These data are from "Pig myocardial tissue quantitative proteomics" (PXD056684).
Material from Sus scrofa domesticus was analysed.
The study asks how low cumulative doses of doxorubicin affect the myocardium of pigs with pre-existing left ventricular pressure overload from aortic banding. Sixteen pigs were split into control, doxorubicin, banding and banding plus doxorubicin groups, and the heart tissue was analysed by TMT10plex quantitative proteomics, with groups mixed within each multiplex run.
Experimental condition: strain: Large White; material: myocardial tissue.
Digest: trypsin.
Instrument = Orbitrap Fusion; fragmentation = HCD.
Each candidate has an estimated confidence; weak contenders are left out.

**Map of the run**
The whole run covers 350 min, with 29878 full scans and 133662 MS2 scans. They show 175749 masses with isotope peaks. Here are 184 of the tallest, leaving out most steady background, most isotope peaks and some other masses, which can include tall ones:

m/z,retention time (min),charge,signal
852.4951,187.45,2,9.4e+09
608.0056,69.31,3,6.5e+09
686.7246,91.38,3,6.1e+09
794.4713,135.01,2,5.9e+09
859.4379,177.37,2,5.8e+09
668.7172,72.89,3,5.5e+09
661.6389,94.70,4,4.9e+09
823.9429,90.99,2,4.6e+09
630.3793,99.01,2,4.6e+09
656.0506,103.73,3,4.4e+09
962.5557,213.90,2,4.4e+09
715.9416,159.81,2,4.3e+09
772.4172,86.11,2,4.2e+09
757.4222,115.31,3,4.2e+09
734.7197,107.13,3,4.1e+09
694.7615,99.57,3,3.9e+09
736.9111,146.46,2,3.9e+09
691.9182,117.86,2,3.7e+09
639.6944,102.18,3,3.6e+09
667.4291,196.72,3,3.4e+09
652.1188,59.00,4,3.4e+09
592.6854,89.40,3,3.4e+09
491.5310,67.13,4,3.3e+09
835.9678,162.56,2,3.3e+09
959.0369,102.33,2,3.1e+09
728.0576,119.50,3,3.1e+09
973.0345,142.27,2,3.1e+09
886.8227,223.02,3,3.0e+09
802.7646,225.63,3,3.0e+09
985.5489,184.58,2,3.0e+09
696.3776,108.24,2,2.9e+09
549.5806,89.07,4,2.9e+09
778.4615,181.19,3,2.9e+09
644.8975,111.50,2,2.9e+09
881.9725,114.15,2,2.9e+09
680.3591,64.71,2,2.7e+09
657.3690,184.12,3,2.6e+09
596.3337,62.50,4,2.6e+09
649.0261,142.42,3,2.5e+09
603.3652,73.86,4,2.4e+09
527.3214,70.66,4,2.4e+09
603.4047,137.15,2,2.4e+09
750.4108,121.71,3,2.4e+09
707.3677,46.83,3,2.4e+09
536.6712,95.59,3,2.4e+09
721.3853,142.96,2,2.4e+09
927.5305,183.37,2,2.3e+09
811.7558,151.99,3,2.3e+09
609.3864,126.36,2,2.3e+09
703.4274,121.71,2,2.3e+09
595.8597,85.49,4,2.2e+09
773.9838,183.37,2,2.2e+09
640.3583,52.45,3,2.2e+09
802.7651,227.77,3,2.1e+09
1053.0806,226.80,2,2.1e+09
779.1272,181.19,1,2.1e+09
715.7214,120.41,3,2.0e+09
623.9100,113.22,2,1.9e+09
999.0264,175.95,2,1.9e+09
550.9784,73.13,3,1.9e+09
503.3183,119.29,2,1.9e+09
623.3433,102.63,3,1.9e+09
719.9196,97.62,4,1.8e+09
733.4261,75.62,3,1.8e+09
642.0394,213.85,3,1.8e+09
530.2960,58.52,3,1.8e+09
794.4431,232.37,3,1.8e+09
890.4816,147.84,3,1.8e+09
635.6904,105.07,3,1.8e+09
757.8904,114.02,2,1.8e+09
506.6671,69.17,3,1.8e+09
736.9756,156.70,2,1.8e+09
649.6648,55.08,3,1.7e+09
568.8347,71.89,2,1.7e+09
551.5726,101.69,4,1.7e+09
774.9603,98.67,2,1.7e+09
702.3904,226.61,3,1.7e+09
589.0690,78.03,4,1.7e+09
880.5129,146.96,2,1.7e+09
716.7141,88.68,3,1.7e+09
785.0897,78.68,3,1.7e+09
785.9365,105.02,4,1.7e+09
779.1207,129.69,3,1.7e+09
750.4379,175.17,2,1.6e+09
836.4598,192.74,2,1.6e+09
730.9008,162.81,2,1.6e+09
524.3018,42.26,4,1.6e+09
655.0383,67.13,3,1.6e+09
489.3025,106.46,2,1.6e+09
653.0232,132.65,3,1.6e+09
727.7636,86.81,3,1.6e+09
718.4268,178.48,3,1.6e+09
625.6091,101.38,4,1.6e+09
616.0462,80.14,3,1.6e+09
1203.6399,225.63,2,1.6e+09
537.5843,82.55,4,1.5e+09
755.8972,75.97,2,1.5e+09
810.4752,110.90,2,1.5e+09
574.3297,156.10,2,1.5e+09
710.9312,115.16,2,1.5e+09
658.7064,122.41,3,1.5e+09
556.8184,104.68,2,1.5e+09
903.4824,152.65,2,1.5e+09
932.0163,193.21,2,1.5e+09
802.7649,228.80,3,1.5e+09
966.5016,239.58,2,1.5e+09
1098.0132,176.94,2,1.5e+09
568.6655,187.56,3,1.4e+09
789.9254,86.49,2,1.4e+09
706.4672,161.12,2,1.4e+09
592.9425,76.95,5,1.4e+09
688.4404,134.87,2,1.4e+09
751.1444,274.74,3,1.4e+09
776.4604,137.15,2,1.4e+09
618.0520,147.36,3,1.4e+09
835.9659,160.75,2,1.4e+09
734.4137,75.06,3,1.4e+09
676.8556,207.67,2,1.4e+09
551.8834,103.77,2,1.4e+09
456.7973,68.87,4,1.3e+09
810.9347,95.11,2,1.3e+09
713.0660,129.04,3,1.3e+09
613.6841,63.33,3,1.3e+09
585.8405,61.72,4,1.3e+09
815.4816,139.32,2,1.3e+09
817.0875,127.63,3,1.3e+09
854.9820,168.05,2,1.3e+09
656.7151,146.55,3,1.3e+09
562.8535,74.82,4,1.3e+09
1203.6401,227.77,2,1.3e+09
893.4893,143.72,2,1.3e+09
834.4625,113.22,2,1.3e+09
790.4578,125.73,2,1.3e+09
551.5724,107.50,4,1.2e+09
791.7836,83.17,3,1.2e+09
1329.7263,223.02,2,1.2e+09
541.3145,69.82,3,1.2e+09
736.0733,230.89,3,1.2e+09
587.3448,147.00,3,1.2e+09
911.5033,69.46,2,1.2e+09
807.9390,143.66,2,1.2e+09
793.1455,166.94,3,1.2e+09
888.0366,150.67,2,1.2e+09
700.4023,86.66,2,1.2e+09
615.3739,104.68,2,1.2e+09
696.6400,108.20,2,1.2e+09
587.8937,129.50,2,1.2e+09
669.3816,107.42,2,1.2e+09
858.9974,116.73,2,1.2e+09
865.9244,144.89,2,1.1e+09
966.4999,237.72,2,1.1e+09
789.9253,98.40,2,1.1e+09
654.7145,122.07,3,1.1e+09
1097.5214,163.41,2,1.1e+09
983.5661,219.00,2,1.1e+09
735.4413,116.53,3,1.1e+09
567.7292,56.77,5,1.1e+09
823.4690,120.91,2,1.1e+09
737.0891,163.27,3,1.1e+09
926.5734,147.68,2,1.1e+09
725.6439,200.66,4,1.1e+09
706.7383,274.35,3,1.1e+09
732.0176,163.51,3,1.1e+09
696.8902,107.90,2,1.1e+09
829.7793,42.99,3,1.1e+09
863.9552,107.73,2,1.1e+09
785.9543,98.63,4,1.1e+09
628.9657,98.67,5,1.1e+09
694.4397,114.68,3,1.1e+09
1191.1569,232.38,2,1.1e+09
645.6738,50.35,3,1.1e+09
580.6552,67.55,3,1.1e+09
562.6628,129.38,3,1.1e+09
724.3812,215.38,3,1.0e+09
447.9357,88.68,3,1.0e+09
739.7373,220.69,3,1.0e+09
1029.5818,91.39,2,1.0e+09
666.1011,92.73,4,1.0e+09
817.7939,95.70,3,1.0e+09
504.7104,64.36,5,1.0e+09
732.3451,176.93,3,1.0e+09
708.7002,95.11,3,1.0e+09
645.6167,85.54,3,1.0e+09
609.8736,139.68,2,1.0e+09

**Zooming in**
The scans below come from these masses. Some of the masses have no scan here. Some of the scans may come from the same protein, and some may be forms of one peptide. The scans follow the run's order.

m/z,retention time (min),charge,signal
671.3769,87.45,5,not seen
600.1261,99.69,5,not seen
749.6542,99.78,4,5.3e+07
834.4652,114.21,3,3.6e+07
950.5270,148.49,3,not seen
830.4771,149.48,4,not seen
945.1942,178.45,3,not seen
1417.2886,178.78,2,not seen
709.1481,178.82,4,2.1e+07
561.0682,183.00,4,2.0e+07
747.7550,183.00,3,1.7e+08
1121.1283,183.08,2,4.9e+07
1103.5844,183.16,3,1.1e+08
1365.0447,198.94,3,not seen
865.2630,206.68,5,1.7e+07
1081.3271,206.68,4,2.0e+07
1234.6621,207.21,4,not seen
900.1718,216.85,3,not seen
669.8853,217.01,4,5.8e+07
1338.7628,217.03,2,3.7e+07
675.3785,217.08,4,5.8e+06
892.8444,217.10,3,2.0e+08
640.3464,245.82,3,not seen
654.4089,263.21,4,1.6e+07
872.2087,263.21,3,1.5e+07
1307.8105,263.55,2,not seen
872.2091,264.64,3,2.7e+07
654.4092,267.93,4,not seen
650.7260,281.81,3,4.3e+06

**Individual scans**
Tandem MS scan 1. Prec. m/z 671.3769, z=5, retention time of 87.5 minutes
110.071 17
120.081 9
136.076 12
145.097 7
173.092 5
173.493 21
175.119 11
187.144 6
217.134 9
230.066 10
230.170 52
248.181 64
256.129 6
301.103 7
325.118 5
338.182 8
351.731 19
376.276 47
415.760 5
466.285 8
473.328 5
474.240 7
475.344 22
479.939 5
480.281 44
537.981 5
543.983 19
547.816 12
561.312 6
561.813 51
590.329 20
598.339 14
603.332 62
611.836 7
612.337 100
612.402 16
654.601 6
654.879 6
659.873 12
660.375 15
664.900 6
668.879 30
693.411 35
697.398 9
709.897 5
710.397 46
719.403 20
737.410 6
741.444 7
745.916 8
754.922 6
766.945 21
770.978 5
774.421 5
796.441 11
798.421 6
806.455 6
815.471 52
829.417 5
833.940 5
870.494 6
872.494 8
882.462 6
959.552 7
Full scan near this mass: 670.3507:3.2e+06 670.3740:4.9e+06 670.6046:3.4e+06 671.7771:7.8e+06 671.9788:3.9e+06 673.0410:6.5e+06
Fragment annotation: 376.28 y1 +K(+229.16), 475.34 y2 +V, 612.40 y3 +H, 741.44 y4 +E, 870.49 y5 +E, 664.90 y7^2 +TK(+229.16), 693.41 y8^2 +G, 766.95 y9^2 +F, 815.47 y10^2 +P, 543.98 y10^3, 872.49 y11^2 +N, 351.73 b2^2 +(+229.16)-K(+229.16)D, 415.76 b4^2 +AG, 959.55 b5 +E, 480.28 b5^2, 561.81 b6^2 +Y, 612.34 b7^2 +T, 668.88 b8^2 +I, 719.40 b9^2 +T, 754.92 b10^2 +A, 603.33 b7-H2O^2, 659.87 b8-H2O^2, 710.40 b9-H2O^2, 745.92 b10-H2O^2, 796.44 b11-H2O^2, 145.10 TA-CO internal, 173.09 TA internal, 110.07 imm H, 120.08 imm F, 136.08 imm Y, 230.17 intact tag, 660.38 b8-H2O^2+i
Call: (+229.16)-K(+229.16)DAGEYTITATNPFGTK(+229.16)EEHVK(+229.16) (prob. 99%)
Protein: Titin (A0A8D1CN76)

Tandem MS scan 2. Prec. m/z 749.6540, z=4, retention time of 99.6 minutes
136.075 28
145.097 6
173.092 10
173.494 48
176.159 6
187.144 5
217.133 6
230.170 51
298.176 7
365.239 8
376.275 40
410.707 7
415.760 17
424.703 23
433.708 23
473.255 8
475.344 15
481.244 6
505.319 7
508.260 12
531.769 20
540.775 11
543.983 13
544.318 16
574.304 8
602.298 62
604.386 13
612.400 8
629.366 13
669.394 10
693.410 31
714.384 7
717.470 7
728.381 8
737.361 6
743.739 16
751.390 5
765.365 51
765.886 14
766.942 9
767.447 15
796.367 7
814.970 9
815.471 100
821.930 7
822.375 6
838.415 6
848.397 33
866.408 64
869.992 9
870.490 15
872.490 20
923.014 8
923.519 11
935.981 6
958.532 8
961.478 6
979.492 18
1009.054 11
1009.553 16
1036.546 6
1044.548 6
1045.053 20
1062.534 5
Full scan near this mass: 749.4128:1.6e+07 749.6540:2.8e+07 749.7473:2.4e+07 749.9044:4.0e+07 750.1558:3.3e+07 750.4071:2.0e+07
Relative to scan 1, this peptide measures about 357.26 Da lighter. Shared peaks include scan 1's y2, y3, y5, y8^2, y9^2, y10^2, y10^3 and y11^2. Moved by the same mass: scan 1's b5 to 602.30 (b4 here).
Fragment annotation: 376.28 y1 +K(+229.16), 475.34 y2 +V, 612.40 y3 +H, 870.49 y5 +EE, 693.41 y8^2 +GTK(+229.16), 766.94 y9^2 +F, 815.47 y10^2 +P, 543.98 y10^3, 872.49 y11^2 +N, 923.01 y12^2 +T, 958.53 y13^2 +A, 1009.05 y14^2 +T, 473.26 b3 +(+229.16)-DAG, 602.30 b4 +E, 765.37 b5 +Y, 866.41 b6 +T, 979.49 b7 +I, 848.40 b6-H2O, 961.48 b7-H2O, 1062.53 b8-H2O, 574.30 a4, 737.36 a5, 838.42 a6, 145.10 TA-CO internal, 173.09 TA internal, 136.08 imm Y, 230.17 intact tag, 544.32 y10^3+i, 767.45 y9^2+i, 923.52 y12^2+i, 1009.55 y14^2+i
Call: (+229.16)-DAGEYTITATNPFGTK(+229.16)EEHVK(+229.16) (prob. 99%)
Protein: Titin (A0A8D1CN76)

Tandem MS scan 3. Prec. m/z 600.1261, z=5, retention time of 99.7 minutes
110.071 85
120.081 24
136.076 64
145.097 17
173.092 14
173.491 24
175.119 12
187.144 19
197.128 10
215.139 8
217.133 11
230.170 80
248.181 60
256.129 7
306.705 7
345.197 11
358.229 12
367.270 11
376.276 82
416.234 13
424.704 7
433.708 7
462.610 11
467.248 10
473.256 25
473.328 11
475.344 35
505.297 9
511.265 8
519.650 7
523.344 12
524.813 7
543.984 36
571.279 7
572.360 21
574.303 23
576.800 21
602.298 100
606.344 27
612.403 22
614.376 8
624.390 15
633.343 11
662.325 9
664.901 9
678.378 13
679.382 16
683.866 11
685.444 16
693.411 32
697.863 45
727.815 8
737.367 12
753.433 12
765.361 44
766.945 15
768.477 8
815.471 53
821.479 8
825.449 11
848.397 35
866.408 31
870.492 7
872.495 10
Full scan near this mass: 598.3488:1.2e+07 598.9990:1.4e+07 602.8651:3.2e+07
Fragment annotation: 376.28 y1 +K(+229.16), 475.34 y2 +V, 612.40 y3 +H, 306.71 y3^2, 870.49 y5 +EE, 614.38 y6^2 +K(+229.16), 664.90 y7^2 +T, 693.41 y8^2 +G, 462.61 y8^3, 766.95 y9^2 +F, 815.47 y10^2 +P, 543.98 y10^3, 872.50 y11^2 +N, 345.20 b1 +(+229.16)-D, 416.23 b2 +A, 473.26 b3 +G, 602.30 b4 +E, 765.36 b5 +Y, 866.41 b6 +T, 848.40 b6-H2O, 574.30 a4, 737.37 a5, 145.10 TA-CO internal, 173.09 TA internal, 187.14 TI-CO internal, 197.13 TI-H2O internal, 215.14 TI internal, 110.07 imm H, 120.08 imm F, 136.08 imm Y, 230.17 intact tag
Call: (+229.16)-DAGEYTITATNPFGTK(+229.16)EEHVK(+229.16) picked at isotope +1 (prob. 99%)
Protein: Titin (A0A8D1CN76)

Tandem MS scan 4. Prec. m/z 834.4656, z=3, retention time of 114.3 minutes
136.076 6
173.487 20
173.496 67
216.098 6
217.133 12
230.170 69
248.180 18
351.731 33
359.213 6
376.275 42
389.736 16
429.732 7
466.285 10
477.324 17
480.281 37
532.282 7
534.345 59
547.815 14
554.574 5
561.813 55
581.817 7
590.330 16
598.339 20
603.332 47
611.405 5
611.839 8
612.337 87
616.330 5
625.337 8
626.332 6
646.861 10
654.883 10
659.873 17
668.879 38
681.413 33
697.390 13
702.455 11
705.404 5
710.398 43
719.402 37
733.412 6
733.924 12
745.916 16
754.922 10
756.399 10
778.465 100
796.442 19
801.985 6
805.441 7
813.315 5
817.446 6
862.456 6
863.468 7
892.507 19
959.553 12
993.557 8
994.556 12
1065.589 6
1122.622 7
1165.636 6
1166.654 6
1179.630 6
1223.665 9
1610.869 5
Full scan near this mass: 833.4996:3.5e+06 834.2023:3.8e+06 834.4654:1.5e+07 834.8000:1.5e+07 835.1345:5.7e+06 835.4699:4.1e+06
Relative to scan 1, the neutral mass is about 851.47 Da lighter. Shared peaks include scan 1's b5, b5^2, b6^2, b7^2, b8^2, b9^2, b10^2 and y1. Shifted by that mass, divided by the ion's charge: that scan's y10^2 to 389.74 (y5^2 here).
Fragment annotation: 376.28 y1 +K(+229.16), 477.32 y2 +T, 534.35 y3 +G, 681.41 y4 +F, 778.47 y5 +P, 389.74 y5^2, 892.51 y6 +N, 993.56 y7 +T, 1165.64 y9 +TA, 702.46 b2 +(+229.16)-K(+229.16)D, 351.73 b2^2, 959.55 b5 +AGE, 480.28 b5^2, 1122.62 b6 +Y, 561.81 b6^2, 1223.67 b7 +T, 612.34 b7^2, 668.88 b8^2 +I, 719.40 b9^2 +T, 754.92 b10^2 +A, 805.44 b11^2 +T, 603.33 b7-H2O^2, 659.87 b8-H2O^2, 710.40 b9-H2O^2, 745.92 b10-H2O^2, 796.44 b11-H2O^2, 216.10 TN internal, 136.08 imm Y, 230.17 intact tag
Call: (+229.16)-K(+229.16)DAGEYTITATNPFGTK(+229.16) (prob. 99%)
Protein: Titin (A0A8D1CN76)

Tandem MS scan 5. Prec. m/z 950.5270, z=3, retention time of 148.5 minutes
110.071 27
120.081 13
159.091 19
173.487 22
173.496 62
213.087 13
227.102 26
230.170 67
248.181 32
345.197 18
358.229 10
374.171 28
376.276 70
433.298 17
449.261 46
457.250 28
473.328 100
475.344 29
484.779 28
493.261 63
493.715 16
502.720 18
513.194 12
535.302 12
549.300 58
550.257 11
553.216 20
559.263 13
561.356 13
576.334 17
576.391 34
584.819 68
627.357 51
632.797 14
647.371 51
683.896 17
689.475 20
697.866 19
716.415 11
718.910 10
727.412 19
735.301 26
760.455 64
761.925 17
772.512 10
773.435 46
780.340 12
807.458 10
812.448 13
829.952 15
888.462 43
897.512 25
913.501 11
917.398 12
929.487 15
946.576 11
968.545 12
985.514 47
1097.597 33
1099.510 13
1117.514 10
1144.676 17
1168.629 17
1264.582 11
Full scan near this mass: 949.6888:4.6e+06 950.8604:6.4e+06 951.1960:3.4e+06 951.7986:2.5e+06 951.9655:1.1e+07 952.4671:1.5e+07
Fragment annotation: 376.28 y1 +K(+229.16), 475.34 y2 +V, 576.39 y3 +T, 689.48 y4 +L, 345.20 b1 +(+229.16)-D, 913.50 b6, 457.25 b6^2, 627.36 b9^2 +IVQ, 683.90 b10^2 +I, 727.41 b11^2 +S, 772.51 y5-CH4SO, 946.58 y7-CH4SO, 1144.68 y9-CH4SO, 761.93 b12-H2O^2, 812.45 b13-H2O^2, 230.17 intact tag
Call: (+229.16)-DIRPSDIVQISSTPTSSM(+15.99)LTVK(+229.16) (prob. 90%)
Protein: Titin (A0A8D1CN76)

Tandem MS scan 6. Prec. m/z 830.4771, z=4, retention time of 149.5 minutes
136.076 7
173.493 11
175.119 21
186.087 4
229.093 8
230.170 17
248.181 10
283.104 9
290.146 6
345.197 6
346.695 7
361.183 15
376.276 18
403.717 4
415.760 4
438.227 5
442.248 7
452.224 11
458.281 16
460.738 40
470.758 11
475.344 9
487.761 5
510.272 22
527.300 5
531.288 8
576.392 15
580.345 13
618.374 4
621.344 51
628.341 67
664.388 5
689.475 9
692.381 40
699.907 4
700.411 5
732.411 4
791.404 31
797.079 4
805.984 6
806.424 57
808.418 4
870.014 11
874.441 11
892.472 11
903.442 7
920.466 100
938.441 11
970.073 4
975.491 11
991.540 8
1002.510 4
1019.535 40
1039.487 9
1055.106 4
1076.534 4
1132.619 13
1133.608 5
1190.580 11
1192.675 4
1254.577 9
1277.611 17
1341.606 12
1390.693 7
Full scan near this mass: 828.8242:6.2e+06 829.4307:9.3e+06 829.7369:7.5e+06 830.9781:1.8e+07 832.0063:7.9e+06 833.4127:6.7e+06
Relative to scan 5, this peptide measures about 469.32 Da heavier. Shared peaks include scan 5's y1, y2, y3 and y4.
Fragment annotation: 376.28 y1 +K(+229.16), 475.34 y2 +V, 576.39 y3 +T, 689.48 y4 +L, 1192.68 y9, 415.76 b4^2, 699.91 b9^2, 805.98 b11^2 +IV, 870.01 b12^2 +Q, 580.35 b12^3, 970.07 b14^2 +IS, 1055.11 b16-H2O^2, 230.17 intact tag, 700.41 b9^2+i
Call: (+229.16)-AGK(+229.16)DIRPSDIVQISSTPTSSMLTVK(+229.16) (prob. 90%)
Protein: Titin (A0A8D1CN76)

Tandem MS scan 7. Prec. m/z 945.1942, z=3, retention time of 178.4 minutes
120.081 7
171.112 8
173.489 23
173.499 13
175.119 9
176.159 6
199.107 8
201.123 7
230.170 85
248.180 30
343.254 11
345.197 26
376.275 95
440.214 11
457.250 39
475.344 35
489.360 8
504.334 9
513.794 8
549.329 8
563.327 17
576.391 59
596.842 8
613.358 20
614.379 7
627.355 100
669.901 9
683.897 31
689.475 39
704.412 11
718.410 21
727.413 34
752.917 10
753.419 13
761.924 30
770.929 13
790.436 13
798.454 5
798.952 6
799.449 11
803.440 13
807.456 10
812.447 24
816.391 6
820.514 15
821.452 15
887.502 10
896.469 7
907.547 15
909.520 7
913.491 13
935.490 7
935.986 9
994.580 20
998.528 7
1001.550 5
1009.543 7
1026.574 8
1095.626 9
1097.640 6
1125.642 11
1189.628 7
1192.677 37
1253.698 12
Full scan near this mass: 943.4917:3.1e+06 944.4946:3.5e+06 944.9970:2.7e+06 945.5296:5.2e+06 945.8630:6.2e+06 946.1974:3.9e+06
Relative to scan 5, this peptide measures about 16.00 Da lighter. The peaks in common include scan 5's b6^2, b9^2, b10^2, b11^2, y1, y2, y3 and y4.
Fragment annotation: 376.28 y1 +K(+229.16), 475.34 y2 +V, 576.39 y3 +T, 689.48 y4 +L, 820.51 y5 +M, 907.55 y6 +S, 994.58 y7 +S, 1095.63 y8 +T, 1192.68 y9 +P, 596.84 y9^2, 345.20 b1 +(+229.16)-D, 614.38 b3 +IR, 913.49 b6 +PSD, 457.25 b6^2, 1026.57 b7 +I, 513.79 b7^2, 1125.64 b8 +V, 563.33 b8^2, 1253.70 b9 +Q, 627.36 b9^2, 683.90 b10^2 +I, 727.41 b11^2 +S, 770.93 b12^2 +S, 821.45 b13^2 +T, 896.47 b6-NH3, 1009.54 b7-NH3, 718.41 b11-H2O^2, 761.92 b12-H2O^2, 812.45 b13-H2O^2, 998.53 b17-H2O^2, 171.11 TP-CO internal, 199.11 TP internal, 201.12 IS internal, 230.17 intact tag
Call: (+229.16)-DIRPSDIVQISSTPTSSMLTVK(+229.16) (prob. 99%)
Protein: Titin (A0A8D1CN76)

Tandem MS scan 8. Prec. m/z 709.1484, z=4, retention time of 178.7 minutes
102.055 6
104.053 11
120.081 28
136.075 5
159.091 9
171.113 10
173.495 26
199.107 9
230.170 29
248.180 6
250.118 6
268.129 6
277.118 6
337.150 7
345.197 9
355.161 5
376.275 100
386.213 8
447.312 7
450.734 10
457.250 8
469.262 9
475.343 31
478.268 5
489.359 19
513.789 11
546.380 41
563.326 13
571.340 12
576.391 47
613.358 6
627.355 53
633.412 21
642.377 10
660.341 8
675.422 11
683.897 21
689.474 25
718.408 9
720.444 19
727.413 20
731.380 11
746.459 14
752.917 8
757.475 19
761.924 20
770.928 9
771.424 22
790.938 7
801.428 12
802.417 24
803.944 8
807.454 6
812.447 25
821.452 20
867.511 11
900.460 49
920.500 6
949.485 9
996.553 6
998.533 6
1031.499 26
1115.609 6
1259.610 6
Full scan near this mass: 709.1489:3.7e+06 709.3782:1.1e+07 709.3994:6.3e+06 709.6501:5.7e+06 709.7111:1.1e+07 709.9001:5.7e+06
The same neutral mass as scan 7, at another charge and at about the same time. Recurring here: that scan's b10^2, b11^2, b12^2, b13^2, y1, y2, y3 and y4.
Fragment annotation: 376.28 y1 +K(+229.16), 475.34 y2 +V, 576.39 y3 +T, 689.47 y4 +L, 790.94 y13^2, 345.20 b1 +(+229.16)-D, 457.25 b6^2, 513.79 b7^2 +I, 563.33 b8^2 +V, 627.36 b9^2 +Q, 683.90 b10^2 +I, 727.41 b11^2 +S, 770.93 b12^2 +S, 821.45 b13^2 +T, 920.50 b15^2 +PT, 718.41 b11-H2O^2, 761.92 b12-H2O^2, 812.45 b13-H2O^2, 998.53 b17-H2O^2, 171.11 TP-CO internal, 199.11 TP internal, 104.05 imm M, 230.17 intact tag
Call: (+229.16)-DIRPSDIVQISSTPTSSMLTVK(+229.16) (prob. 99%)
Protein: Titin (A0A8D1CN76)
Probably co-isolated: (+229.16)-NVQAEEMVEFSSGLK(+229.16) (3+, m/z 709.38): 489.36 y2, 546.38 y3, 571.34 b3, 633.41 y4, 642.38 b4, 720.44 y5, 867.51 y6, 900.46 b6, 996.55 y7, 1031.50 b7, 1259.61 b9

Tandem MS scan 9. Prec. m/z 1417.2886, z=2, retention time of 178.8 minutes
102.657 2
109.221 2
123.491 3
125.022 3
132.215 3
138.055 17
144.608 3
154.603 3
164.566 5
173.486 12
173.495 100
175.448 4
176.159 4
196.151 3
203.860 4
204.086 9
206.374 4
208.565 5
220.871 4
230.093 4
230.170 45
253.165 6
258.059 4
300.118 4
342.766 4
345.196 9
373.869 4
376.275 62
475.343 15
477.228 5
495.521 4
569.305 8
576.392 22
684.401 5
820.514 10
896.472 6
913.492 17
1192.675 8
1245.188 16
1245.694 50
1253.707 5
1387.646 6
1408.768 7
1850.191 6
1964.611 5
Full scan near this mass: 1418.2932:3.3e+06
Same neutral mass as scan 8, in a different charge state and at about the same time. Shared peaks include scan 8's b1, y1, y2 and y3.
Fragment annotation: 376.28 y1 +K(+229.16), 475.34 y2 +V, 576.39 y3 +T, 820.51 y5 +ML, 1192.68 y9, 1245.19 y21^2, 345.20 b1 +(+229.16)-D, 913.49 b6, 1253.71 b9 +IVQ, 896.47 b6-NH3, 1408.77 p-NH3^2, 300.12 PSD internal, 230.17 intact tag
Call: (+229.16)-DIRPSDIVQISSTPTSSMLTVK(+229.16) (prob. 90%)
Protein: Titin (A0A8D1CN76)

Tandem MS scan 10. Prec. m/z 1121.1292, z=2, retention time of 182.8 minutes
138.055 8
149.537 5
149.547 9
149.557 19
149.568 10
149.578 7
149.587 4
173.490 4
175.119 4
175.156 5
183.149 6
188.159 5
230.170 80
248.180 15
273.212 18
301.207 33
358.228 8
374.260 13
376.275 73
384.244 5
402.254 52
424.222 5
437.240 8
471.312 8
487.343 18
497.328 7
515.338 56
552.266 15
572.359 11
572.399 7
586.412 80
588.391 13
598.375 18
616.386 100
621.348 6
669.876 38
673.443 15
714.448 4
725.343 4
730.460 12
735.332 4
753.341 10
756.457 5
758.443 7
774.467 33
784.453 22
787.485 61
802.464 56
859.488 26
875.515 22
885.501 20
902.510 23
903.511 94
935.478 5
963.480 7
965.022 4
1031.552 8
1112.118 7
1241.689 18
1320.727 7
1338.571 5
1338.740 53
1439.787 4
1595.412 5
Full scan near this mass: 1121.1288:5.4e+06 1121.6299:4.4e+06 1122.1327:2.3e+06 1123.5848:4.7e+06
Fragment annotation: 376.28 y1 +K(+229.16), 586.41 y3 +PI, 673.44 y4 +S, 730.46 y5 +G, 787.49 y6 +G, 902.51 y7 +D, 1031.55 y8 +E, 1241.69 y10 +PL, 621.35 y10^2, 1338.74 y11 +P, 669.88 y11^2, 1439.79 y12 +T, 301.21 b1 +(+229.16)-A, 402.25 b2 +T, 515.34 b3 +L, 616.39 b4 +T, 802.46 b5 +W, 903.51 b6 +T, 1320.73 y11-H2O, 384.24 b2-H2O, 497.33 b3-H2O, 598.38 b4-H2O, 784.45 b5-H2O, 885.50 b6-H2O, 273.21 a1, 374.26 a2, 487.34 a3, 588.39 a4, 774.47 a5, 875.52 a6, 1112.12 p-H2O^2, 437.24 PPLE internal, 552.27 PPLED internal, 230.17 intact tag
Call: (+229.16)-ATLTWTPPLEDGGSPIK(+229.16) (prob. 99%)
Protein: Titin (A0A8D1CN76)

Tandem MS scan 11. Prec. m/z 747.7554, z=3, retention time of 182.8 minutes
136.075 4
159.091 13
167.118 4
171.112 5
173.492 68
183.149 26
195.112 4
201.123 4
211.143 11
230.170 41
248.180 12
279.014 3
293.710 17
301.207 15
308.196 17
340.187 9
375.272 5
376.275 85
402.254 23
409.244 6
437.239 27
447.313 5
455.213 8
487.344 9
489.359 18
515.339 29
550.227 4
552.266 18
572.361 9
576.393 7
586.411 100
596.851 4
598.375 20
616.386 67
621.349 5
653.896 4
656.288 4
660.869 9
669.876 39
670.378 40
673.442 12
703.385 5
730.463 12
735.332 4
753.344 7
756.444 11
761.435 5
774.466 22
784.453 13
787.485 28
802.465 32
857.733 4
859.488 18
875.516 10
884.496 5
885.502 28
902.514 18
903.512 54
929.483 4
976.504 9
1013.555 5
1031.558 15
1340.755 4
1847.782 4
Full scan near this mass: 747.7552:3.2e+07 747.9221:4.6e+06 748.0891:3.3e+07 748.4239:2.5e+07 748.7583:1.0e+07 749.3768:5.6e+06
Same neutral mass as scan 10, in a different charge state and at about the same time. Recurring here: that scan's y3, y4, y5, y6, y7, y8, y10^2 and y11^2.
Fragment annotation: 376.28 y1 +K(+229.16), 489.36 y2 +I, 586.41 y3 +P, 293.71 y3^2, 673.44 y4 +S, 730.46 y5 +G, 787.49 y6 +G, 902.51 y7 +D, 1031.56 y8 +E, 621.35 y10^2 +PL, 669.88 y11^2 +P, 301.21 b1 +(+229.16)-A, 402.25 b2 +T, 515.34 b3 +L, 616.39 b4 +T, 802.47 b5 +W, 903.51 b6 +T, 884.50 y7-H2O, 660.87 y11-H2O^2, 598.38 b4-H2O, 784.45 b5-H2O, 885.50 b6-H2O, 487.34 a3, 774.47 a5, 875.52 a6, 167.12 PP-CO internal, 183.15 PL-CO internal, 195.11 PP internal, 211.14 PL internal, 308.20 PPL internal, 340.19 PLE internal, 409.24 TPPL internal, 437.24 PPLE internal, 455.21 PLED internal, 552.27 PPLED internal, 159.09 imm W, 230.17 intact tag, 670.38 y11^2+i
Call: (+229.16)-ATLTWTPPLEDGGSPIK(+229.16) (prob. 99%)
Protein: Titin (A0A8D1CN76)

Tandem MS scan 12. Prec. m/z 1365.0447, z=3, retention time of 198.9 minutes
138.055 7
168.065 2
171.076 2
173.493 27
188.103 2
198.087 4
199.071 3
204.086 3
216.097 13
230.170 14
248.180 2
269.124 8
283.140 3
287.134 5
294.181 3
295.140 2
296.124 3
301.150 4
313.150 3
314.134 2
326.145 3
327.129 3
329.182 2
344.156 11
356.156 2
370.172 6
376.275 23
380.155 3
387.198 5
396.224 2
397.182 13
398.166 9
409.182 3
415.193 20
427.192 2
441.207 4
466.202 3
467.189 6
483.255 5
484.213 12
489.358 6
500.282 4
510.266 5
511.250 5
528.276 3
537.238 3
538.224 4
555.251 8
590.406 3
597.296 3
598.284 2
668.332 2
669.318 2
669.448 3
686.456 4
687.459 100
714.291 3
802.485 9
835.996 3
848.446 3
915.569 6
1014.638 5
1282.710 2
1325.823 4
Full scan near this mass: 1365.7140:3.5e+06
Fragment annotation: 376.28 y1 +K(+229.16), 489.36 y2 +I, 590.41 y3 +T, 687.46 y4 +P, 802.49 y5 +D, 915.57 y6 +L, 1014.64 y7 +V, 1325.82 y10 +PTI, 216.10 b2 +NT, 287.13 b3 +A, 344.16 b4 +G, 415.19 b5 +A, 528.28 b6 +I, 669.45 y4-H2O, 198.09 b2-H2O, 199.07 b2-NH3, 269.12 b3-H2O, 326.15 b4-H2O, 327.13 b4-NH3, 397.18 b5-H2O, 398.17 b5-NH3, 510.27 b6-H2O, 511.25 b6-NH3, 597.30 b7-H2O, 598.28 b7-NH3, 668.33 b8-H2O, 669.32 b8-NH3, 188.10 a2, 387.20 a5, 500.28 a6, 296.12 PSE-H2O internal, 301.15 TAGA internal, 314.13 PSE internal, 329.18 GAIS internal, 230.17 intact tag
Call: NTAGAISAPSESTETIIC(+57.02)K(+229.16)DEYEAPTIVLDPTIK(+229.16) (prob. 90%)
Protein: Titin (A0A8D1CN76)

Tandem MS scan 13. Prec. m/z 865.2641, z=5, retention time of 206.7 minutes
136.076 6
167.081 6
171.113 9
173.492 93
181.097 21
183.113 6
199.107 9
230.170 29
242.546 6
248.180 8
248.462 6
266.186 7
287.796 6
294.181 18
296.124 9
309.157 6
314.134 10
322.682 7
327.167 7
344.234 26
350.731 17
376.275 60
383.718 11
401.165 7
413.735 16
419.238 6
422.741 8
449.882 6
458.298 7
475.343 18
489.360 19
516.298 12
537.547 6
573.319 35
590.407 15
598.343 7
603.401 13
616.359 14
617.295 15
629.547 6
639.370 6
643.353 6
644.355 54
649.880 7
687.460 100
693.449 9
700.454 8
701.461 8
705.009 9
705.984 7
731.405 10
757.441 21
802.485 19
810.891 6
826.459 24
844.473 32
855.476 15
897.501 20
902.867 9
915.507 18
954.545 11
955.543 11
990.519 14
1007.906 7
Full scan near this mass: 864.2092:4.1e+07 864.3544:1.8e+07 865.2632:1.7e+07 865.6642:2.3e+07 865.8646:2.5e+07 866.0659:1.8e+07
Against scan 12, this peptide measures about 229.17 Da heavier. Shared peaks include that scan's y1, y2, y3, y4 and y5. Moved by the same mass: that scan's b3 to 516.30, b4 to 573.32, b5 to 644.36, b6 to 757.44.
Fragment annotation: 376.28 y1 +K(+229.16), 489.36 y2 +I, 590.41 y3 +T, 687.46 y4 +P, 344.23 y4^2, 802.49 y5 +D, 516.30 b3 +(+229.16)-NTA, 573.32 b4 +G, 644.36 b5 +A, 757.44 b6 +I, 844.47 b7 +S, 915.51 b8 +A, 826.46 b7-H2O, 897.50 b8-H2O, 616.36 a5, 171.11 PT-CO internal, 181.10 PT-H2O internal, 199.11 PT internal, 296.12 PSE-H2O internal, 314.13 PSE internal, 401.17 PSES internal, 639.37 PTIVLD internal, 136.08 imm Y, 230.17 intact tag
Call: (+229.16)-NTAGAISAPSESTETIIC(+57.02)K(+229.16)DEYEAPTIVLDPTIK(+229.16) (prob. 90%)
Protein: Titin (A0A8D1CN76)

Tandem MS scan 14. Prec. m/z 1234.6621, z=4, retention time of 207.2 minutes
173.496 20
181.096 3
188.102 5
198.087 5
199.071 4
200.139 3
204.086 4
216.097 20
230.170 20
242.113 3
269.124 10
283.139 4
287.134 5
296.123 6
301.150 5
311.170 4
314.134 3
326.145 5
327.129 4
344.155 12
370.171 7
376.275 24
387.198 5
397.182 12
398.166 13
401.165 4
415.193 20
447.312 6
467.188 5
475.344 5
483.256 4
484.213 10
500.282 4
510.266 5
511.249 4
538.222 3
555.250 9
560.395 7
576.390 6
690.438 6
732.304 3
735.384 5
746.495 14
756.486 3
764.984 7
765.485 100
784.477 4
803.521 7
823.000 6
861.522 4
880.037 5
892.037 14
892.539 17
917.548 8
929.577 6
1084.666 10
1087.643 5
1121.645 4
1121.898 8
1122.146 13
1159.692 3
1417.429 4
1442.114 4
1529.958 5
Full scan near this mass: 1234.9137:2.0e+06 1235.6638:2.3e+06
Relative to scan 12, the neutral mass is about 842.51 Da heavier. Shared peaks include that scan's b2, b3, b4, b5 and y1. Moved by the same mass: that scan's y4 to 1529.96 (y10 here).
Fragment annotation: 376.28 y1 +K(+229.16), 475.34 y2 +V, 576.39 y3 +T, 746.50 y5 +GL, 861.52 y6 +D, 1529.96 y10, 765.49 y10^2, 823.00 y11^2 +D, 1084.67 y16^2, 1417.43 y32^3, 216.10 b2 +NT, 287.13 b3 +A, 344.16 b4 +G, 415.19 b5 +A, 756.49 y10-H2O^2, 198.09 b2-H2O, 199.07 b2-NH3, 269.12 b3-H2O, 326.15 b4-H2O, 327.13 b4-NH3, 397.18 b5-H2O, 398.17 b5-NH3, 510.27 b6-H2O, 511.25 b6-NH3, 188.10 a2, 387.20 a5, 296.12 PSE-H2O internal, 301.15 TAGA internal, 314.13 PSE internal, 401.17 PSES internal, 784.48 PTIK(+229.16)D internal, 230.17 intact tag
Call: NTAGAISAPSESTETIIC(+57.02)K(+229.16)DEYEAPTIVLDPTIK(+229.16)DGLTVK(+229.16) (prob. 90%)
Protein: Titin (A0A8D1CN76)

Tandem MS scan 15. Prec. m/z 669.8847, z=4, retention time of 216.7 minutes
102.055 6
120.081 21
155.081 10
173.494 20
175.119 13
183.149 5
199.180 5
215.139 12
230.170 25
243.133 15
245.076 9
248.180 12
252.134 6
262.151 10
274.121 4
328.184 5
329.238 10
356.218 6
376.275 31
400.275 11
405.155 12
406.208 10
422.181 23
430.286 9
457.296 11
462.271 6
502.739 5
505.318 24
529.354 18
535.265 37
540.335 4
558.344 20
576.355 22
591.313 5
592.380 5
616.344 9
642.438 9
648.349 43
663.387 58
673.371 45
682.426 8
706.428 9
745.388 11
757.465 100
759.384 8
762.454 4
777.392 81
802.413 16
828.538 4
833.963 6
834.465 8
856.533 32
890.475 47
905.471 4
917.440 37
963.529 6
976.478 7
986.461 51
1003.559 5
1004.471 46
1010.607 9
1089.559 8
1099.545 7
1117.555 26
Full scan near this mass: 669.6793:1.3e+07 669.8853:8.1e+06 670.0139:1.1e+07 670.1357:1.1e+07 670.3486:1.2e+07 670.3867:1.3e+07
Fragment annotation: 376.28 y1 +K(+229.16), 505.32 y2 +E, 576.36 y3 +A, 663.39 y4 +S, 762.45 y5 +V, 963.53 y7 +SN, 833.96 y14^2, 329.24 b1 +(+229.16)-V, 430.29 b2 +T, 529.35 b3 +V, 642.44 b4 +L, 757.47 b5 +D, 856.53 b6 +V, 1010.61 b8 +PG, 558.34 y3-H2O, 828.54 a6, 252.13 PGP internal, 328.18 VLD internal, 356.22 IEI internal, 406.21 PGPPG internal, 462.27 PPGPI internal, 591.31 PPGPIE internal, 102.06 imm E, 230.17 intact tag, 834.47 y14^2+i
Call: (+229.16)-VTVLDVPGPPGPIEISNVSAEK(+229.16) (prob. 99%)
Protein: Titin (A0A8D1CN76)
Probably co-isolated: (+229.16)-GLGTDEDSLIEIIC(+57.02)SR (3+, m/z 669.68): 175.12 y1, 262.15 y2, 400.28 b2, 422.18 y3, 457.30 b3, 535.27 y4, 648.35 y5, 673.37 b5, 777.39 y6, 802.41 b6, 890.48 y7, 917.44 b7, 1003.56 y8, 1004.47 b8, 1117.56 b9

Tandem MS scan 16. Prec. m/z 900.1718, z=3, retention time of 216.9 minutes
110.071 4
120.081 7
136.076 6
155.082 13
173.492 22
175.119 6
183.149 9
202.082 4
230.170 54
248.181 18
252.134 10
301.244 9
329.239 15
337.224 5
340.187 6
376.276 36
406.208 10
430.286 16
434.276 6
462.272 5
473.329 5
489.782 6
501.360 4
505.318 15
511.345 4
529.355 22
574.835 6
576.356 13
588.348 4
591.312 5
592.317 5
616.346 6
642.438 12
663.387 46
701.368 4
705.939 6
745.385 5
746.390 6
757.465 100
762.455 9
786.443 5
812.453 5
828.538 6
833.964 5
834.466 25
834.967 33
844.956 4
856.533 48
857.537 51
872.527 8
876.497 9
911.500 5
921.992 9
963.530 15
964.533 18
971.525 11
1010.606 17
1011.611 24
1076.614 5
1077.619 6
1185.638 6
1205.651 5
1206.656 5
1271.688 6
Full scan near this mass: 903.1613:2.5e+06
Compared with scan 15, this peptide measures about 21.98 Da heavier. Recurring here: that scan's b6, b8, y1, y2, y3, y4, y5 and y7. Shifted by that mass, divided by the ion's charge: that scan's y14^2 to 844.96.
Fragment annotation: 376.28 y1 +K(+229.16), 505.32 y2 +E, 576.36 y3 +A, 663.39 y4 +S, 762.46 y5 +V, 876.50 y6 +N, 963.53 y7 +S, 1076.61 y8 +I, 844.96 y14^2, 921.99 y16^2 +PG, 971.53 y17^2 +V, 1185.64 y21^2, 329.24 b1 +(+229.16)-V, 430.29 b2 +T, 529.36 b3 +V, 642.44 b4 +L, 757.47 b5 +D, 856.53 b6 +V, 1010.61 b8 +PG, 511.35 b3-H2O, 301.24 a1, 501.36 a3, 828.54 a6, 155.08 PG internal, 202.08 SN internal, 252.13 PGP internal, 406.21 PGPPG internal, 462.27 PPGPI internal, 230.17 intact tag, 857.54 b6+i, 964.53 y7+i, 1077.62 y8+i
Call: (+229.16)-VTVLDVPGPPGPIEISNVSAEK(+229.16), carrying a sodium ion in place of a proton (+21.982 Da) at an undetermined site (prob. 90%)
Protein: Titin (A0A8D1CN76)

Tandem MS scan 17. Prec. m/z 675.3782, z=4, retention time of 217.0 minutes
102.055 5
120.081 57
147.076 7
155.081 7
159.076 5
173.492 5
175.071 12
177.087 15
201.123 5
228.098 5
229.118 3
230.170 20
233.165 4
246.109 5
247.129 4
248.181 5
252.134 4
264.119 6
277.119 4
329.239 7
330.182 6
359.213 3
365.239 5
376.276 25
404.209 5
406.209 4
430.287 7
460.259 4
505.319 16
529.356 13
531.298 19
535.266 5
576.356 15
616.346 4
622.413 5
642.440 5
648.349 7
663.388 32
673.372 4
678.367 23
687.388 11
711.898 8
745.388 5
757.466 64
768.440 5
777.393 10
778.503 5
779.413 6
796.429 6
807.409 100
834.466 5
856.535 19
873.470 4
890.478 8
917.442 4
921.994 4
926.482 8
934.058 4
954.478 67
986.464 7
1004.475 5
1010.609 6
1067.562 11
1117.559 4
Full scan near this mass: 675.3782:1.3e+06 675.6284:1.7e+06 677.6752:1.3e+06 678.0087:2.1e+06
Same neutral mass as scan 16, in a different charge state and at about the same time. The peaks in common include that scan's b5, b6, b8, y1, y2, y3, y4 and y16^2.
Fragment annotation: 376.28 y1 +K(+229.16), 505.32 y2 +E, 576.36 y3 +A, 663.39 y4 +S, 796.43 y13^2, 873.47 y15^2 +GP, 921.99 y16^2 +P, 329.24 b1 +(+229.16)-V, 430.29 b2 +T, 529.36 b3 +V, 642.44 b4 +L, 757.47 b5 +D, 856.54 b6 +V, 1010.61 b8 +PG, 252.13 PGP internal, 406.21 PGPPG internal, 102.06 imm E, 230.17 intact tag
Call: (+229.16)-VTVLDVPGPPGPIEISNVSAEK(+229.16), carrying a sodium ion in place of a proton (+21.982 Da) at an undetermined site (prob. 90%)
Protein: Titin (A0A8D1CN76)

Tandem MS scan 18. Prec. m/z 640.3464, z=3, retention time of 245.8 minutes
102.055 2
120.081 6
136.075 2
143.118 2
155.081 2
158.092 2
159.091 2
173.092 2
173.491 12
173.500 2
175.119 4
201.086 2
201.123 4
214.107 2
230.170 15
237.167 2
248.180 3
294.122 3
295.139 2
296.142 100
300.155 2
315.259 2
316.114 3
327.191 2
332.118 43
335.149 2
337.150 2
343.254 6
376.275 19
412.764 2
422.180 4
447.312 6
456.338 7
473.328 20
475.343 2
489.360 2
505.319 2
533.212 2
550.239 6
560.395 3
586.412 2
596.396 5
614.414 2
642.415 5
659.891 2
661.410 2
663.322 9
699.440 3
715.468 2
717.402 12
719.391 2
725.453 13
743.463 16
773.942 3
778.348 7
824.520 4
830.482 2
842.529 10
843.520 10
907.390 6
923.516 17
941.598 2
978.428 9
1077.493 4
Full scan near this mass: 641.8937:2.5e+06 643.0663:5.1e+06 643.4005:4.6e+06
Fragment annotation: 175.12 y1 +R, 335.15 y2 +C(+57.02), 422.18 y3 +S, 550.24 y4 +Q, 663.32 y5 +I, 778.35 y6 +D, 907.39 y7 +E, 978.43 y8 +A, 1077.49 y9 +V, 343.25 b1 +(+229.16)-L, 456.34 b2 +L, 642.42 b3 +W, 743.46 b4 +T, 842.53 b5 +V, 941.60 b6 +V, 158.09 y1-NH3, 533.21 y4-NH3, 725.45 b4-H2O, 824.52 b5-H2O, 315.26 a1, 715.47 a4, 300.16 VAE internal, 316.11 AED internal, 102.06 imm E, 159.09 imm W, 230.17 intact tag
Call: (+229.16)-LLWTVVAEDIQSC(+57.02)R (prob. 99%)
Protein: Titin (A0A8D1CN76)

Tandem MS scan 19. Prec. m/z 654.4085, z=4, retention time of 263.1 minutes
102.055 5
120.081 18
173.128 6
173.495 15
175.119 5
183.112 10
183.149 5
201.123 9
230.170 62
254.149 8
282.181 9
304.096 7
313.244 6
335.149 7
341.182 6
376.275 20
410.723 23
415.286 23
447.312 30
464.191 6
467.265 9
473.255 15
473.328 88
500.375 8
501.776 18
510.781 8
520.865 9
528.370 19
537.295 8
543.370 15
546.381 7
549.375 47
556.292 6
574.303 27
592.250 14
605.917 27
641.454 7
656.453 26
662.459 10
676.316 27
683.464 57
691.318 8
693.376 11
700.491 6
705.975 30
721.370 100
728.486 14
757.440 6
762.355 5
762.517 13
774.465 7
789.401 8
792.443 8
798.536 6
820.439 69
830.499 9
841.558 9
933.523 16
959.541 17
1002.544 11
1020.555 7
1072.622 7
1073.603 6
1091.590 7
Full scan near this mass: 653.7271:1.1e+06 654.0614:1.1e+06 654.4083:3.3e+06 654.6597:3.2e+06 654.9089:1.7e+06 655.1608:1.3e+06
Fragment annotation: 376.28 y1 +K(+229.16), 473.33 y2 +P, 683.46 y4 +PL, 520.87 y5^2 +K(+229.16), 549.38 y6^2 +G, 605.92 y7^2 +L, 662.46 y8^2 +I, 705.98 y9^2 +S, 762.52 y10^2 +I, 841.56 y12^2 +SA, 473.26 b3 +(+229.16)-AGD, 574.30 b4 +T, 721.37 b5 +F, 820.44 b6 +V, 933.52 b7 +L, 1020.56 b8 +S, 1091.59 b9 +A, 556.29 b4-H2O, 1002.54 b8-H2O, 693.38 a5, 792.44 a6, 173.13 LS-CO internal, 183.11 LS-H2O internal, 201.12 LS internal, 415.29 GK(+229.16) internal, 528.37 LGK(+229.16) internal, 641.45 ILGK(+229.16) internal, 120.08 imm F, 230.17 intact tag
Call: (+229.16)-AGDTFVLSAISILGK(+229.16)PLPK(+229.16) (prob. 99%)
Protein: Titin (A0A8D1CN76)

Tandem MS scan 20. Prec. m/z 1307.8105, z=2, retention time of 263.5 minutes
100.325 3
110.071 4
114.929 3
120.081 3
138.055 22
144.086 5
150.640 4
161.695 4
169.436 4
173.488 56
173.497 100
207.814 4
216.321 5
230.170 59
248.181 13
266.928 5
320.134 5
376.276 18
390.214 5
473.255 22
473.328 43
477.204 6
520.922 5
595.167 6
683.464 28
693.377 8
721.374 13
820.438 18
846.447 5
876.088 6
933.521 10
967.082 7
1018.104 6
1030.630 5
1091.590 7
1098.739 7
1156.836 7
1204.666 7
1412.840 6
The same neutral mass as scan 19, at another charge and at about the same time. The peaks in common include that scan's b3, b5, b6, b7, b9, y1, y2 and y4.
Fragment annotation: 376.28 y1 +K(+229.16), 473.33 y2 +P, 683.46 y4 +PL, 473.26 b3 +(+229.16)-AGD, 721.37 b5 +TF, 820.44 b6 +V, 933.52 b7 +L, 1091.59 b9 +SA, 1204.67 b10 +I, 693.38 a5, 120.08 imm F, 230.17 intact tag
Call: (+229.16)-AGDTFVLSAISILGK(+229.16)PLPK(+229.16) (prob. 99%)
Protein: Titin (A0A8D1CN76)

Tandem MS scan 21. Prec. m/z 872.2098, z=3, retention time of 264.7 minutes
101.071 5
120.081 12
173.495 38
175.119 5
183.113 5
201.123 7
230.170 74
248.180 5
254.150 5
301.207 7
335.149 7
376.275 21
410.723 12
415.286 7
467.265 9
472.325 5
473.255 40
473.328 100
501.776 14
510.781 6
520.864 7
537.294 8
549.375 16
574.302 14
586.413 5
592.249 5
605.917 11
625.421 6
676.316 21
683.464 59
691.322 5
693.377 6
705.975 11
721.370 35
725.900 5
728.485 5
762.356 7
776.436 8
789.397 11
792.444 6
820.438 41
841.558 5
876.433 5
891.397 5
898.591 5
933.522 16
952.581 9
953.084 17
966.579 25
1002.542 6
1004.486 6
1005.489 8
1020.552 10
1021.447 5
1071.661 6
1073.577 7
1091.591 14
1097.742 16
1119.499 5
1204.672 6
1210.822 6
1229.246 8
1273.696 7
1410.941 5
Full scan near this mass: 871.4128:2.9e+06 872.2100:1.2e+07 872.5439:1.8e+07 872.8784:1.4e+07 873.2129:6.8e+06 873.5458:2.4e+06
Same neutral mass as scan 20, at another charge. Shared peaks include that scan's b5, b6, b7, b9, b10, y1, y2 and y4.
Fragment annotation: 376.28 y1 +K(+229.16), 473.33 y2 +P, 586.41 y3 +L, 683.46 y4 +P, 520.86 y5^2 +K(+229.16), 1097.74 y6 +G, 549.38 y6^2, 1210.82 y7 +L, 605.92 y7^2, 1410.94 y9 +SI, 705.98 y9^2, 841.56 y12^2 +SAI, 301.21 b1 +(+229.16)-A, 473.26 b3 +GD, 574.30 b4 +T, 721.37 b5 +F, 820.44 b6 +V, 933.52 b7 +L, 1020.55 b8 +S, 1091.59 b9 +A, 1204.67 b10 +I, 966.58 b15^2, 1002.54 b8-H2O, 1073.58 b9-H2O, 1273.70 b11-H2O, 693.38 a5, 792.44 a6, 183.11 LS-H2O internal, 201.12 LS internal, 415.29 GK(+229.16) internal, 625.42 LGK(+229.16)P internal, 120.08 imm F, 230.17 intact tag
Call: (+229.16)-AGDTFVLSAISILGK(+229.16)PLPK(+229.16) (prob. 99%)
Protein: Titin (A0A8D1CN76)

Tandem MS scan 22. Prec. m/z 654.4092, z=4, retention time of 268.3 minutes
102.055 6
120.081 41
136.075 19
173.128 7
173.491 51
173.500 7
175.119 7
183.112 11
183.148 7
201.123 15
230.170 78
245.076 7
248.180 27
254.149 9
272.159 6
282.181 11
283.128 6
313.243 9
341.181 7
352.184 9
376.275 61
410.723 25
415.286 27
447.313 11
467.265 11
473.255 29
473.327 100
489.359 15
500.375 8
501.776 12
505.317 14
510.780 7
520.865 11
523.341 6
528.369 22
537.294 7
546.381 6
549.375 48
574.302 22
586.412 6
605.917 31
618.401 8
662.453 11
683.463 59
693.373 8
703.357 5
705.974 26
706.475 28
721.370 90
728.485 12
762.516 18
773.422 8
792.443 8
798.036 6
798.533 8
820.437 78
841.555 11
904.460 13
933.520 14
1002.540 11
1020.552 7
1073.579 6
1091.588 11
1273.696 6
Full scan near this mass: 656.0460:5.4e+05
Same neutral mass as scan 21, at another charge, but 4 min later. Shared peaks include scan 21's y2, y3, y4, y5^2, y6^2, y7^2, y9^2 and y12^2.
Fragment annotation: 376.28 y1 +K(+229.16), 473.33 y2 +P, 586.41 y3 +L, 683.46 y4 +P, 520.87 y5^2 +K(+229.16), 549.38 y6^2 +G, 605.92 y7^2 +L, 662.45 y8^2 +I, 705.97 y9^2 +S, 762.52 y10^2 +I, 798.04 y11^2 +A, 841.56 y12^2 +S, 473.26 b3 +(+229.16)-AGD, 574.30 b4 +T, 721.37 b5 +F, 820.44 b6 +V, 933.52 b7 +L, 1020.55 b8 +S, 1091.59 b9 +A, 703.36 b5-H2O, 1002.54 b8-H2O, 1073.58 b9-H2O, 1273.70 b11-H2O, 693.37 a5, 792.44 a6, 173.13 LS-CO internal, 183.11 LS-H2O internal, 201.12 LS internal, 254.15 LSA-H2O internal, 272.16 LSA internal, 415.29 GK(+229.16) internal, 528.37 LGK(+229.16) internal, 120.08 imm F, 230.17 intact tag, 706.48 y9^2+i, 798.53 y11^2+i
Call: (+229.16)-AGDTFVLSAISILGK(+229.16)PLPK(+229.16) (prob. 99%)
Protein: Titin (A0A8D1CN76)

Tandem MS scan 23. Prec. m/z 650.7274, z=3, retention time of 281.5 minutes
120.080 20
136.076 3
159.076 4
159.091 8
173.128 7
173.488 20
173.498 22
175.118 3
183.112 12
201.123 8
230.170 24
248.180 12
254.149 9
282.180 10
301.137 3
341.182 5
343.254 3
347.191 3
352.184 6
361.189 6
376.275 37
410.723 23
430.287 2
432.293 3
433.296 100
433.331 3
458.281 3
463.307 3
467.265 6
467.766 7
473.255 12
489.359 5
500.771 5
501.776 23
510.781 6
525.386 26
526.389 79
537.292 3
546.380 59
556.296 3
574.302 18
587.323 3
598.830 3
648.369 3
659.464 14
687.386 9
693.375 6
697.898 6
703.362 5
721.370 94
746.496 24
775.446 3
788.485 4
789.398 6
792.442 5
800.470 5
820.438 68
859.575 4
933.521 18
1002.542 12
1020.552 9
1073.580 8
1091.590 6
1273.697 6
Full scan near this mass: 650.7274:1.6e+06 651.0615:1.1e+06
Compared with scan 19, the neutral mass is about 664.44 Da lighter. The peaks in common include that scan's b3, b4, b5, b6, b7, b8, b9 and y1.
Fragment annotation: 376.28 y1 +K(+229.16), 433.30 y2 +G, 546.38 y3 +L, 659.46 y4 +I, 746.50 y5 +S, 859.58 y6 +I, 473.26 b3 +(+229.16)-AGD, 574.30 b4 +T, 721.37 b5 +F, 820.44 b6 +V, 933.52 b7 +L, 1020.55 b8 +S, 1091.59 b9 +A, 556.30 b4-H2O, 703.36 b5-H2O, 1002.54 b8-H2O, 1073.58 b9-H2O, 1273.70 b11-H2O, 693.38 a5, 792.44 a6, 159.08 SA internal, 173.13 LS-CO internal, 183.11 LS-H2O internal, 201.12 LS internal, 120.08 imm F, 230.17 intact tag
Call: (+229.16)-AGDTFVLSAISILGK(+229.16) (prob. 99%)
Protein: Titin (A0A8D1CN76)

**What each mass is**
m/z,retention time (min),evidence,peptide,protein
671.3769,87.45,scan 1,(+229.16)-K(+229.16)DAGEYTITATNPFGTK(+229.16)EEHVK(+229.16),Titin (A0A8D1CN76)
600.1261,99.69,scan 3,(+229.16)-DAGEYTITATNPFGTK(+229.16)EEHVK(+229.16) picked at isotope +1,Titin (A0A8D1CN76)
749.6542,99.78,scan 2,(+229.16)-DAGEYTITATNPFGTK(+229.16)EEHVK(+229.16),Titin (A0A8D1CN76)
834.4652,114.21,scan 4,(+229.16)-K(+229.16)DAGEYTITATNPFGTK(+229.16),Titin (A0A8D1CN76)
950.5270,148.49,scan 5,(+229.16)-DIRPSDIVQISSTPTSSM(+15.99)LTVK(+229.16),Titin (A0A8D1CN76)
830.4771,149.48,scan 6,(+229.16)-AGK(+229.16)DIRPSDIVQISSTPTSSMLTVK(+229.16),Titin (A0A8D1CN76)
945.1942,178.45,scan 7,(+229.16)-DIRPSDIVQISSTPTSSMLTVK(+229.16),Titin (A0A8D1CN76)
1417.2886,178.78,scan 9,(+229.16)-DIRPSDIVQISSTPTSSMLTVK(+229.16),Titin (A0A8D1CN76)
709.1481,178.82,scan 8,(+229.16)-DIRPSDIVQISSTPTSSMLTVK(+229.16),Titin (A0A8D1CN76)
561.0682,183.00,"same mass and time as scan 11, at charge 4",(+229.16)-ATLTWTPPLEDGGSPIK(+229.16),Titin (A0A8D1CN76)
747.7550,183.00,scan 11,(+229.16)-ATLTWTPPLEDGGSPIK(+229.16),Titin (A0A8D1CN76)
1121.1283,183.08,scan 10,(+229.16)-ATLTWTPPLEDGGSPIK(+229.16),Titin (A0A8D1CN76)
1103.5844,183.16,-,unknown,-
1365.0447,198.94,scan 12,NTAGAISAPSESTETIIC(+57.02)K(+229.16)DEYEAPTIVLDPTIK(+229.16),Titin (A0A8D1CN76)
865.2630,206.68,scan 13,(+229.16)-NTAGAISAPSESTETIIC(+57.02)K(+229.16)DEYEAPTIVLDPTIK(+229.16),Titin (A0A8D1CN76)
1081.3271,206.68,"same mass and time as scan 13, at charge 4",(+229.16)-NTAGAISAPSESTETIIC(+57.02)K(+229.16)DEYEAPTIVLDPTIK(+229.16),Titin (A0A8D1CN76)
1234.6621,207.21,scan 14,NTAGAISAPSESTETIIC(+57.02)K(+229.16)DEYEAPTIVLDPTIK(+229.16)DGLTVK(+229.16),Titin (A0A8D1CN76)
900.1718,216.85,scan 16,"(+229.16)-VTVLDVPGPPGPIEISNVSAEK(+229.16) plus a sodium ion in place of a proton (+21.982 Da), site not determined",Titin (A0A8D1CN76)
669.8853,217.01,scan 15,(+229.16)-VTVLDVPGPPGPIEISNVSAEK(+229.16),Titin (A0A8D1CN76)
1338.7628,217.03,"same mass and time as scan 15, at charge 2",(+229.16)-VTVLDVPGPPGPIEISNVSAEK(+229.16),Titin (A0A8D1CN76)
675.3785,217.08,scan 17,"(+229.16)-VTVLDVPGPPGPIEISNVSAEK(+229.16), carrying a sodium ion in place of a proton (+21.982 Da) at an undetermined site",Titin (A0A8D1CN76)
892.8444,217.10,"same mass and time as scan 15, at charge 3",(+229.16)-VTVLDVPGPPGPIEISNVSAEK(+229.16),Titin (A0A8D1CN76)
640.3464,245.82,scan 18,(+229.16)-LLWTVVAEDIQSC(+57.02)R,Titin (A0A8D1CN76)
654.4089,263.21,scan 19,(+229.16)-AGDTFVLSAISILGK(+229.16)PLPK(+229.16),Titin (A0A8D1CN76)
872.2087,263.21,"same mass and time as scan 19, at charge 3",(+229.16)-AGDTFVLSAISILGK(+229.16)PLPK(+229.16),Titin (A0A8D1CN76)
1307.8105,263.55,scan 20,(+229.16)-AGDTFVLSAISILGK(+229.16)PLPK(+229.16),Titin (A0A8D1CN76)
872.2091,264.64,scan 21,(+229.16)-AGDTFVLSAISILGK(+229.16)PLPK(+229.16),Titin (A0A8D1CN76)
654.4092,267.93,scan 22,(+229.16)-AGDTFVLSAISILGK(+229.16)PLPK(+229.16),Titin (A0A8D1CN76)
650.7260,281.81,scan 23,(+229.16)-AGDTFVLSAISILGK(+229.16),Titin (A0A8D1CN76)

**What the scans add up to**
- Scans 1, 2, 3, 4, 5, 6, 7, 8, 9, 10, 11, 12, 13, 14, 15, 16, 17, 18, 19, 20, 21, 22 and 23: 12 peptides of Titin (A0A8D1CN76). These scans cover residues 13949-14007, 14013-14037, 14042-14102 and 14114-14127 of its 27023 residues.